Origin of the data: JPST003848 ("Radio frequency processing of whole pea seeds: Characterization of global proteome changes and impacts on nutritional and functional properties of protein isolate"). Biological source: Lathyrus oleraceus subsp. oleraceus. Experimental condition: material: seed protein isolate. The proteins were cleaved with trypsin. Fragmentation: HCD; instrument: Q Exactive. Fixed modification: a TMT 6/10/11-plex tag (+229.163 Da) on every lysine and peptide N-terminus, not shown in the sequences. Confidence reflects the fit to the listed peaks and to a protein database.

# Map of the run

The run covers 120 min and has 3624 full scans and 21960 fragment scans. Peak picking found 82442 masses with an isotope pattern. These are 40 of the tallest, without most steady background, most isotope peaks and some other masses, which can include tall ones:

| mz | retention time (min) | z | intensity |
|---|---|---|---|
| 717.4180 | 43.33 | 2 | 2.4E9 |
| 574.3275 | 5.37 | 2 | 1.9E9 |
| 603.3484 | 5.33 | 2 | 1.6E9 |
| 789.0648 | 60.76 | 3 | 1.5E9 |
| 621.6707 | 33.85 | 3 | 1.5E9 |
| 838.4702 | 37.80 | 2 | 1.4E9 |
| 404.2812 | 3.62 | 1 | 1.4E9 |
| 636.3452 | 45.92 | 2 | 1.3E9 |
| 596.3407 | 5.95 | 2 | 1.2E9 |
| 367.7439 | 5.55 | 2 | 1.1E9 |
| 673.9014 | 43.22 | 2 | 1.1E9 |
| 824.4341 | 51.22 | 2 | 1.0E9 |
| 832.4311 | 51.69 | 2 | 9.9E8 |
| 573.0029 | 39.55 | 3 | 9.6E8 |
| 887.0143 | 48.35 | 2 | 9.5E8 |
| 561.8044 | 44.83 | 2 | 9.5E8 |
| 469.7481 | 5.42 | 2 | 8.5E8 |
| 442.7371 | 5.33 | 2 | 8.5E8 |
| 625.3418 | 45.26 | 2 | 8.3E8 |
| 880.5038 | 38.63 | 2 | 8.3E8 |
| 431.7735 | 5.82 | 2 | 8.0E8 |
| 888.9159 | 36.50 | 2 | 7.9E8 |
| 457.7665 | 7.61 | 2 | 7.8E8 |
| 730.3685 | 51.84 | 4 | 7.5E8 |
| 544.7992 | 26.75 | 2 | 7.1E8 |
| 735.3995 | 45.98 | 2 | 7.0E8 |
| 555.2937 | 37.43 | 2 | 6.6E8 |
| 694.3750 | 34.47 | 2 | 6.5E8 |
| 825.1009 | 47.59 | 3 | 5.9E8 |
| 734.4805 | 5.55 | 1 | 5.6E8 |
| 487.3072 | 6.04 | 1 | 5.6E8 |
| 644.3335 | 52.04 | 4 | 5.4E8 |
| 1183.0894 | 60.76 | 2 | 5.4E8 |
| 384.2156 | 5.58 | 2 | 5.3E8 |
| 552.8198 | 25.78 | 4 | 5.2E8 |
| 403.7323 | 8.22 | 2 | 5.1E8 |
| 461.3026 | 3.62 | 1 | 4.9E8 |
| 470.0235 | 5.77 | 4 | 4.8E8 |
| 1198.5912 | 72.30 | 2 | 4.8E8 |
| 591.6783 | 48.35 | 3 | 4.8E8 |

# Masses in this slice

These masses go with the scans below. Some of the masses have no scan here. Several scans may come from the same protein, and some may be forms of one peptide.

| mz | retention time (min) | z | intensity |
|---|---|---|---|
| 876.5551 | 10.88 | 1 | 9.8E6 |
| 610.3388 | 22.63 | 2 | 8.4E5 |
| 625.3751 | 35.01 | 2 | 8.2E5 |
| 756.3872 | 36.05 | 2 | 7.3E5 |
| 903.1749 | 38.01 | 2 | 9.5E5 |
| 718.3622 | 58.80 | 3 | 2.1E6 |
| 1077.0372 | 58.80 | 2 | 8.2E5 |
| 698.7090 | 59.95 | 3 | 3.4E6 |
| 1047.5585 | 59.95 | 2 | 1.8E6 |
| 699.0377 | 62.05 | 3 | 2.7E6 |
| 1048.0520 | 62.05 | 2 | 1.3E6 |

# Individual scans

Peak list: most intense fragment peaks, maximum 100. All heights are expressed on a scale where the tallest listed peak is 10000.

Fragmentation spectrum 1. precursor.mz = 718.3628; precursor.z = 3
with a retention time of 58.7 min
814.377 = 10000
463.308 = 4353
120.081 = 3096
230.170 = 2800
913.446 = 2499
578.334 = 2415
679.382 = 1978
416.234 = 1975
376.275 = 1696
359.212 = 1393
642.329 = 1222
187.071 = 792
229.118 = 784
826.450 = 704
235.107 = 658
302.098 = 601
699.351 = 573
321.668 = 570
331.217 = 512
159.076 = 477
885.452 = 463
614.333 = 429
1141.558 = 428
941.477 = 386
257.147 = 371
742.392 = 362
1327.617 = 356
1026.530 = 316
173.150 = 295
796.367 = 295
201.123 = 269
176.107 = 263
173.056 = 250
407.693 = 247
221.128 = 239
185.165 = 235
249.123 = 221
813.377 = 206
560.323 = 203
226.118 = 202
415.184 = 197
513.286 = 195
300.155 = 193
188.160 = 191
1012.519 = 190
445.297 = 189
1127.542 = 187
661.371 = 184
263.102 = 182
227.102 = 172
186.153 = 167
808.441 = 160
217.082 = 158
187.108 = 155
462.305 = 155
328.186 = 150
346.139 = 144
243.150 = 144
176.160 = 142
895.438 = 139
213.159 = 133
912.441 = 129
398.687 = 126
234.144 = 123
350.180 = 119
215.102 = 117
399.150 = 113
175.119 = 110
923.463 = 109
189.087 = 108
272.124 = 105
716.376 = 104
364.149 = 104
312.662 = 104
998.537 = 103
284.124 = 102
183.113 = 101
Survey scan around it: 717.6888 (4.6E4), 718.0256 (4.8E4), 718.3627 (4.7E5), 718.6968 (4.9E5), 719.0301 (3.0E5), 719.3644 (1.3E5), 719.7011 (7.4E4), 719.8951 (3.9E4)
Top hit: EGPEGDVIDADFTDSK (secure, 99%)
From: Stromal 70 kDa heat shock-related protein, chloroplastic (HSP70, Q02028)
Fragment matches:
mz,ion
120.081,imm(F)
159.076,internal EG-CO
173.056,internal GD
185.165,internal VI-CO
187.071,internal EG
187.108,internal DV-CO
189.087,internal TD-CO
201.123,internal ID-CO
213.159,internal VI
215.102,internal DV
217.082,internal TD
221.128,internal FT-CO
227.102,internal PE
229.118,internal ID
230.170,tag ion
235.107,internal DF-CO
249.123,internal FT
263.102,internal DF
272.124,internal GDV
284.124,internal GPE
300.155,internal IDA
302.098,internal EGD
328.186,internal DVI
331.217,a1+
346.139,internal DFT-H2O
359.212,b1+
364.149,internal DFT
376.275,y1+
399.150,internal PEGD
415.184,internal IDAD
416.234,b2+
445.297,y2-H2O+
463.308,y2+
513.286,b3+
560.323,y3-H2O+
578.334,y3+
614.333,a4+
642.329,b4+
661.371,y4-H2O+
679.382,y4+
699.351,b5+
796.367,b6-H2O+
808.441,y5-H2O+
814.377,b6+
826.450,y5+
885.452,a7+
895.438,b7-H2O+
913.446,b7+
923.463,y6-H2O+
941.477,y6+
998.537,a8+
1012.519,y7+
1026.530,b8+
1127.542,y8+
1141.558,b9+
1327.617,b11+

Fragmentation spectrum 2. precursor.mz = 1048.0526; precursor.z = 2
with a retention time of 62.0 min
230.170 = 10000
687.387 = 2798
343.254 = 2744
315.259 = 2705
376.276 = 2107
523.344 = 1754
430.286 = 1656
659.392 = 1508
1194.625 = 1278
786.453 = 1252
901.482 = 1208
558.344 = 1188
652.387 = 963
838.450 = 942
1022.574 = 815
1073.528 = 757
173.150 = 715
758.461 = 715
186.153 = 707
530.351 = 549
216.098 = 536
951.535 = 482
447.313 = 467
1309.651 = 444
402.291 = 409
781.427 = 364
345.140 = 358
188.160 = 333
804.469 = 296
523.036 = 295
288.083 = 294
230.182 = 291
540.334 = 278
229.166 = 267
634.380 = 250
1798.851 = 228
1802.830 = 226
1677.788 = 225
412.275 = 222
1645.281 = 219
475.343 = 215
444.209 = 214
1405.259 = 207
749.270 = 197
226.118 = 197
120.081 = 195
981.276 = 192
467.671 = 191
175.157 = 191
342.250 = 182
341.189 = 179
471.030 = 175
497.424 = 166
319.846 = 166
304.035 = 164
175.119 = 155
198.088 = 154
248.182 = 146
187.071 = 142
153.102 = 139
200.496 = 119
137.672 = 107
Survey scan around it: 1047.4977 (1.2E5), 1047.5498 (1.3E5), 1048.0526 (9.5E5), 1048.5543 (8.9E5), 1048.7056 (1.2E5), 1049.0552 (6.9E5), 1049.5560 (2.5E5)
Top hit: ISQEVN(+0.98)GDALGEEFK (secure, 99%)
From: a variant or close relative of 40S ribosomal protein S6 (KIW84_072990, A0A9D4VMF3)
Fragment matches:
mz,ion
120.081,imm(F)
187.071,internal DA
198.088,internal SQ-H2O
216.098,internal SQ
230.170,tag ion
288.083,internal N(+0.98)GD
315.259,a1+
343.254,b1+
345.140,internal SQE
376.276,y1+
402.291,a2+
412.275,b2-H2O+
430.286,b2+
444.209,internal SQEV
523.344,y2+
530.351,a3+
540.334,b3-H2O+
558.344,b3+
634.380,y3-H2O+
652.387,y3+
659.392,a4+
687.387,b4+
758.461,a5+
781.427,y4+
786.453,b5+
838.450,y5+
901.482,b6+
951.535,y6+
1022.574,y7+
1073.528,b8+
1194.625,y9+
1309.651,y10+

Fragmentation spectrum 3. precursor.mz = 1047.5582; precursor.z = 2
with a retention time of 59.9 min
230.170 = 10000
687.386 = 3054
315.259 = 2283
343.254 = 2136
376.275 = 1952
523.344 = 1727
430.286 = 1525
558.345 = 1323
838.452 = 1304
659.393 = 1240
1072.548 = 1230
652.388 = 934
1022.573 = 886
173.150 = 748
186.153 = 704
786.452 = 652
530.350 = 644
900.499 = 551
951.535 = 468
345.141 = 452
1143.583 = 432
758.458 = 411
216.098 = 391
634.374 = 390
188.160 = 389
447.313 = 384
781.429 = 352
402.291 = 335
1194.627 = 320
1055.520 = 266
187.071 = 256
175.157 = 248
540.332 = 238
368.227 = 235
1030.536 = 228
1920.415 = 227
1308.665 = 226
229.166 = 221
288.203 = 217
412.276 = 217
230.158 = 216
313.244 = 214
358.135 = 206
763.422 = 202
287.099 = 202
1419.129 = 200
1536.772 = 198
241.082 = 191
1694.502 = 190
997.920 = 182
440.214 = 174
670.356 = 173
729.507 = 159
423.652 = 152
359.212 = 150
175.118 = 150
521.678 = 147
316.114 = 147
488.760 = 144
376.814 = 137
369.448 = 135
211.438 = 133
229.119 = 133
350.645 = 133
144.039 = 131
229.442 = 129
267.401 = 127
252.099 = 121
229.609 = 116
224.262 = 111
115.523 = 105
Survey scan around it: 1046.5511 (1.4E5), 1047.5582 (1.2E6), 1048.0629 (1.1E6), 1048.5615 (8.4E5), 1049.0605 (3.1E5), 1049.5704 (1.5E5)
Compared with scan 2, the neutral mass is about 0.99 Da lighter. Recurring here: scan 2's y1+, y2+, y3+, y4+, y5+, y6+, y7+ and y9+. Moved by the same mass: that scan's b6+ to 900.499, b8+ to 1072.548, y10+ to 1308.665.
Top hit: ISQEVNGDALGEEFK (secure, 99%)
From: a variant or close relative of 40S ribosomal protein S6 (KIW84_072990, A0A9D4VMF3)
Fragment matches:
mz,ion
187.071,internal DA
216.098,internal SQ
229.119,internal EV
230.170,tag ion
287.099,internal NGD
315.259,a1+
316.114,internal GEE
343.254,b1+
345.141,internal SQE
358.135,internal NGDA
376.275,y1+
402.291,a2+
412.276,b2-H2O+
430.286,b2+
523.344,y2+
530.350,a3+
540.332,b3-H2O+
558.345,b3+
634.374,y3-H2O+
652.388,y3+
659.393,a4+
670.356,b4-NH3+
687.386,b4+
758.458,a5+
763.422,y4-H2O+
781.429,y4+
786.452,b5+
838.452,y5+
900.499,b6+
951.535,y6+
1022.573,y7+
1055.520,b8-NH3+
1072.548,b8+
1143.583,b9+
1194.627,y9+
1308.665,y10+
1536.772,y12+

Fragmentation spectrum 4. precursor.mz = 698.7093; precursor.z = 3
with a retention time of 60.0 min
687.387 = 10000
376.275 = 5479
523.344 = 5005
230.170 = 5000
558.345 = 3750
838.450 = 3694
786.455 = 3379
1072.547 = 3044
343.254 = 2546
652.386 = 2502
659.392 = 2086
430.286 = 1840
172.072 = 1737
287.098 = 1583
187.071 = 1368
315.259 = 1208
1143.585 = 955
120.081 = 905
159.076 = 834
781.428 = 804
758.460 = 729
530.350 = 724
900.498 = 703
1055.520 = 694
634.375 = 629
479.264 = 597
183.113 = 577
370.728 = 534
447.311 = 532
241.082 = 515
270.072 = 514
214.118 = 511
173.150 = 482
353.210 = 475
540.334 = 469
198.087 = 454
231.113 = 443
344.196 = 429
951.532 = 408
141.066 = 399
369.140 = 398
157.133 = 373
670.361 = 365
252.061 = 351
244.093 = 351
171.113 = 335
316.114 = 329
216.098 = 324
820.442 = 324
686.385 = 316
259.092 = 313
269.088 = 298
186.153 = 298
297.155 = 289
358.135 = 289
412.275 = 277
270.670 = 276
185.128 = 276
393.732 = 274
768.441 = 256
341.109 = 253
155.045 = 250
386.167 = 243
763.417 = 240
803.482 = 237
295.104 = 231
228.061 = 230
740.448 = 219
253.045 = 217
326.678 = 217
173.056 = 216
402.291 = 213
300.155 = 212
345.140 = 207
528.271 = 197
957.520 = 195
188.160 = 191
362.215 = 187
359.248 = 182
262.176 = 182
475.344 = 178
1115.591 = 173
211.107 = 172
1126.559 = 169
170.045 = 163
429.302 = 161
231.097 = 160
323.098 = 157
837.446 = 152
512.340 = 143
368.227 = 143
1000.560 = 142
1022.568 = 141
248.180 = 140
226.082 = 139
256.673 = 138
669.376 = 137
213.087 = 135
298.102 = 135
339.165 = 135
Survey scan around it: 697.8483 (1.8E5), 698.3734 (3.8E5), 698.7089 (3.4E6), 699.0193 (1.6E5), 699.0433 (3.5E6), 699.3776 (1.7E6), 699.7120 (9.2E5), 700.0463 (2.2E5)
Same neutral mass as scan 3, at another charge and at about the same time. The peaks in common include that scan's b9+, y1+, y2+, y3+, y4+, y5+, y6+ and y7+.
Top hit: ISQEVNGDALGEEFK (secure, 99%)
From: a variant or close relative of 40S ribosomal protein S6 (KIW84_072990, A0A9D4VMF3)
Fragment matches:
mz,ion
120.081,imm(F)
157.133,internal AL-CO
159.076,internal DA-CO
171.113,internal LG
172.072,internal NG
173.056,internal GD
185.128,internal AL
187.071,internal DA
198.087,internal SQ-H2O
214.118,internal VN
216.098,internal SQ
230.170,tag ion
231.097,internal EE-CO
241.082,internal EE-H2O
244.093,internal GDA
259.092,internal EE
262.176,y2++
287.098,internal NGD
298.102,internal GEE-H2O
300.155,internal DAL
315.259,a1+
316.114,internal GEE
343.254,b1+
345.140,internal SQE
358.135,internal NGDA
359.248,y1-NH3+
376.275,y1+
386.167,internal VNGD
402.291,a2+
412.275,b2-H2O+
430.286,b2+
523.344,y2+
530.350,a3+
540.334,b3-H2O+
558.345,b3+
634.375,y3-H2O+
652.386,y3+
659.392,a4+
669.376,b4-H2O+
670.361,b4-NH3+
687.387,b4+
758.460,a5+
763.417,y4-H2O+
768.441,b5-H2O+
781.428,y4+
786.455,b5+
820.442,y5-H2O+
838.450,y5+
900.498,b6+
951.532,y6+
957.520,b7+
1022.568,y7+
1055.520,b8-NH3+
1072.547,b8+
1115.591,a9+
1126.559,b9-NH3+
1143.585,b9+

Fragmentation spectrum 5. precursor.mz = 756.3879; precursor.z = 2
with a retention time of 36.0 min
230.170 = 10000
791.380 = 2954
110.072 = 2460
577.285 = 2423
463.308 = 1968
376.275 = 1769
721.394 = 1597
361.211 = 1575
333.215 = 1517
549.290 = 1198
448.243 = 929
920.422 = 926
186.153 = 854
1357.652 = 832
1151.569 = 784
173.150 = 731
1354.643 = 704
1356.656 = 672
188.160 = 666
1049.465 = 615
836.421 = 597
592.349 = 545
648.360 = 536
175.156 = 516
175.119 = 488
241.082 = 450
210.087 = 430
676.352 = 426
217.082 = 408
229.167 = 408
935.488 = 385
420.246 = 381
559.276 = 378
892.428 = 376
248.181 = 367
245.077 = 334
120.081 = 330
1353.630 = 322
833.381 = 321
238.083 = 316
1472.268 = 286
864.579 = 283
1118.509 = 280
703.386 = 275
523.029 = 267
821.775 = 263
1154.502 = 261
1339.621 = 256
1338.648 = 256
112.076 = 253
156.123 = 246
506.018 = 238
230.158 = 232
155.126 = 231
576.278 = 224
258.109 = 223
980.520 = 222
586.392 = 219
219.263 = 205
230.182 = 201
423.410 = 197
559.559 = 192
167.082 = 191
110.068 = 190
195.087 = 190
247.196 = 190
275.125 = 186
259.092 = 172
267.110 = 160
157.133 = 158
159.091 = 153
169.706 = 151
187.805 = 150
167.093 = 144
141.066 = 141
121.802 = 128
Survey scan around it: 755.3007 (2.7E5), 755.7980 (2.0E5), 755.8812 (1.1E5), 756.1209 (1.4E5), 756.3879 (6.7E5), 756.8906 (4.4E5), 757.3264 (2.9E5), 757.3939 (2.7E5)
Top hit: MSEVDEESK (secure, 99%)
From: Stromal 70 kDa heat shock-related protein, chloroplastic (HSP70, Q02028)
Fragment matches:
mz,ion
217.082,internal SE
230.170,tag ion
241.082,internal EE-H2O
245.077,internal DE
259.092,internal EE
333.215,a1+
361.211,b1+
376.275,y1+
420.246,a2+
448.243,b2+
463.308,y2+
549.290,a3+
559.276,b3-H2O+
577.285,b3+
592.349,y3+
648.360,a4+
676.352,b4+
703.386,y4-H2O+
721.394,y4+
791.380,b5+
836.421,y5+
892.428,a6+
920.422,b6+
935.488,y6+
1049.465,b7+
1151.569,y8+

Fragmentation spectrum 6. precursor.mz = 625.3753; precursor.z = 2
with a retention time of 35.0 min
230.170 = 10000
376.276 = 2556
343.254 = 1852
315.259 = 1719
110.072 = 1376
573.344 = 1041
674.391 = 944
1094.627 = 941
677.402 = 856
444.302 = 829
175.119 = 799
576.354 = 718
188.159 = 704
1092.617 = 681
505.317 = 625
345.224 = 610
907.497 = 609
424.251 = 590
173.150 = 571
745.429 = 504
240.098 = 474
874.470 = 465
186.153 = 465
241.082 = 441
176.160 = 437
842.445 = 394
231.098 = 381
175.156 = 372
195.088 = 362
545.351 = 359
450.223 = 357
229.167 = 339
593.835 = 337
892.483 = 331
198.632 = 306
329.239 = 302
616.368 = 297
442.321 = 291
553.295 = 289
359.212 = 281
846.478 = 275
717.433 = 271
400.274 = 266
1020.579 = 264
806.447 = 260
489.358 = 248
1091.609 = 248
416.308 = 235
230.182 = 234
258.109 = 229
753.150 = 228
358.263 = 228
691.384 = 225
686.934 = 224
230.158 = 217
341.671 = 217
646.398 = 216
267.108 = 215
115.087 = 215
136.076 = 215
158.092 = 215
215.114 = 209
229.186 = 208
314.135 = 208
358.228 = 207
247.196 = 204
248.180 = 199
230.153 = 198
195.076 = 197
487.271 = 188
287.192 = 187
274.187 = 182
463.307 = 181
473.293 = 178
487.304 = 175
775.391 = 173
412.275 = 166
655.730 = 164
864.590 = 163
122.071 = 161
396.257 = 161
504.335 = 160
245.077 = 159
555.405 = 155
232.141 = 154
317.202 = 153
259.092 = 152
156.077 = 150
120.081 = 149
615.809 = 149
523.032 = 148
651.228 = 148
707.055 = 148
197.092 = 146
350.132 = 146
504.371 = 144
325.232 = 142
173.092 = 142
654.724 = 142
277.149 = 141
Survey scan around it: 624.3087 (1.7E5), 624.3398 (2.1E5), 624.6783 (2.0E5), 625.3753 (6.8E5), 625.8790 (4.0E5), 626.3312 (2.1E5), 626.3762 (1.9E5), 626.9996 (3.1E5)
Top hit: LTETAEK (secure, 99%)
From: Stromal 70 kDa heat shock-related protein, chloroplastic (HSP70, Q02028)
Fragment matches:
mz,ion
230.170,tag ion
315.259,a1+
343.254,b1+
358.263,y1-H2O+
376.276,y1+
416.308,a2+
444.302,b2+
487.304,y2-H2O+
505.317,y2+
545.351,a3+
573.344,b3+
576.354,y3+
616.368,precursor-H2O++
646.398,a4+
674.391,b4+
677.402,y4+
717.433,a5+
745.429,b5+
806.447,y5+
846.478,a6+
874.470,b6+
907.497,y6+

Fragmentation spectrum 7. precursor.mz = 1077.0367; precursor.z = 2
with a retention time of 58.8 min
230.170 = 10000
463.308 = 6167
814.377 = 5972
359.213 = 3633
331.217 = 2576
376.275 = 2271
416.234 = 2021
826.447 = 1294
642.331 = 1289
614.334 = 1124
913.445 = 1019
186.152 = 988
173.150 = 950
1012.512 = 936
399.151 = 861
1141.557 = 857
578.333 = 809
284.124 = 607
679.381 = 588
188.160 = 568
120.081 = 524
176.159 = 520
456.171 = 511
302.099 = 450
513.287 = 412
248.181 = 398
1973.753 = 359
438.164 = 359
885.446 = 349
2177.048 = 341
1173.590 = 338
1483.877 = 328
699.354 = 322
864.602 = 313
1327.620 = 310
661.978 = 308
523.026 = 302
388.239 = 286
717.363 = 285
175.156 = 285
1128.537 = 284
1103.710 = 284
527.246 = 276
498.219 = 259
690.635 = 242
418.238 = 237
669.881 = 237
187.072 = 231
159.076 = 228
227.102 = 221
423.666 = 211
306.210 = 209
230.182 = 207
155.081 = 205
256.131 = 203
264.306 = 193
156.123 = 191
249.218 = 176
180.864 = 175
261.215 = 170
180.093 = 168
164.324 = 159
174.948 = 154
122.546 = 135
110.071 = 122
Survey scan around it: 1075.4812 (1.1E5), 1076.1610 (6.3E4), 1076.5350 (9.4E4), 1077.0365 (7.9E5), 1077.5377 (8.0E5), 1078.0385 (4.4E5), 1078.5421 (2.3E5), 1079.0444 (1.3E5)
The same neutral mass as scan 1, at another charge and at about the same time. Recurring here: that scan's b9+, b11+, y1+, y2+, y3+, y4+, y5+ and y7+.
Top hit: EGPEGDVIDADFTDSK (secure, 99%)
From: Stromal 70 kDa heat shock-related protein, chloroplastic (HSP70, Q02028)
Fragment matches:
mz,ion
120.081,imm(F)
155.081,internal GP
159.076,internal EG-CO
187.072,internal EG
227.102,internal PE
230.170,tag ion
284.124,internal GPE
302.099,internal EGD
331.217,a1+
359.213,b1+
376.275,y1+
388.239,a2+
399.151,internal PEGD
416.234,b2+
463.308,y2+
498.219,internal PEGDV
513.287,b3+
578.333,y3+
614.334,a4+
642.331,b4+
679.381,y4+
699.354,b5+
814.377,b6+
826.447,y5+
885.446,a7+
913.445,b7+
1012.512,y7+
1141.557,b9+
1327.620,b11+

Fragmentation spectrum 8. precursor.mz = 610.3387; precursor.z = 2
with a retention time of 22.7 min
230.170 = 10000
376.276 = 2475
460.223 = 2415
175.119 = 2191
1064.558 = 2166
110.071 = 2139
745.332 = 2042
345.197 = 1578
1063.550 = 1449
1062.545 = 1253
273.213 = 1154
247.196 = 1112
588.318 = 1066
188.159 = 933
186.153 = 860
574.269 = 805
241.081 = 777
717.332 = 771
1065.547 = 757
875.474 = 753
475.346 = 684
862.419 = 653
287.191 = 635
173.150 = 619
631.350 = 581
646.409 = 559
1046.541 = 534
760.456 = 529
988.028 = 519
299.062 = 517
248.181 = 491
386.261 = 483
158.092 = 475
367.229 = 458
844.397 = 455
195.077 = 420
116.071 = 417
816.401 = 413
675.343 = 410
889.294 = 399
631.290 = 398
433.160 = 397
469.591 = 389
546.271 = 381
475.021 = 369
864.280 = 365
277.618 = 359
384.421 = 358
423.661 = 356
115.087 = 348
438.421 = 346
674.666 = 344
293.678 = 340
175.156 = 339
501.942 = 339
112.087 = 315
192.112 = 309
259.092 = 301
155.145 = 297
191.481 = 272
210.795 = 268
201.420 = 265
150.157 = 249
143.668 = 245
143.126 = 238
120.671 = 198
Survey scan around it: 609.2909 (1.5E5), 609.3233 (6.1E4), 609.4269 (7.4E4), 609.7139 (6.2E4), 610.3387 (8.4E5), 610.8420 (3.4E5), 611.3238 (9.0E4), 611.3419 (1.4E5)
Top hit: DDNGNVK (secure, 99%)
From: Stromal 70 kDa heat shock-related protein, chloroplastic (HSP70, Q02028)
Fragment matches:
mz,ion
230.170,tag ion
345.197,b1+
376.276,y1+
460.223,b2+
475.346,y2+
546.271,a3+
574.269,b3+
631.290,b4+
646.409,y4+
717.332,a5+
745.332,b5+
760.456,y5+
816.401,a6+
844.397,b6+
875.474,y6+

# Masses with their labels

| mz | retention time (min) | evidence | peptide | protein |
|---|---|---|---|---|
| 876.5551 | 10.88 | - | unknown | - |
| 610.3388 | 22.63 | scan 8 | DDNGNVK | HSP70 |
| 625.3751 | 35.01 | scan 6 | LTETAEK | HSP70 |
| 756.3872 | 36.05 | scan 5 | MSEVDEESK | HSP70 |
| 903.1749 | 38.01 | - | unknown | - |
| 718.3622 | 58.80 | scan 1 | EGPEGDVIDADFTDSK | HSP70 |
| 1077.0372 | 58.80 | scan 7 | EGPEGDVIDADFTDSK | HSP70 |
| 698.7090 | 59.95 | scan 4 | ISQEVNGDALGEEFK | a variant or close relative of 40S ribosomal protein S6 (A0A9D4VMF3) |
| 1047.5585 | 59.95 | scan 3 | ISQEVNGDALGEEFK | a variant or close relative of 40S ribosomal protein S6 (A0A9D4VMF3) |
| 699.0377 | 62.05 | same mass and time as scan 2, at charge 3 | ISQEVN(+0.98)GDALGEEFK | a variant or close relative of 40S ribosomal protein S6 (A0A9D4VMF3) |
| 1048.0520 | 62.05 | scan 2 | ISQEVN(+0.98)GDALGEEFK | a variant or close relative of 40S ribosomal protein S6 (A0A9D4VMF3) |

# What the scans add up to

- Scans 1, 5, 6, 7 and 8: 4 peptides of Stromal 70 kDa heat shock-related protein, chloroplastic (HSP70, Q02028). These scans cover residues 143-151, 160-166, 323-329 and 691-706 of its 706 residues.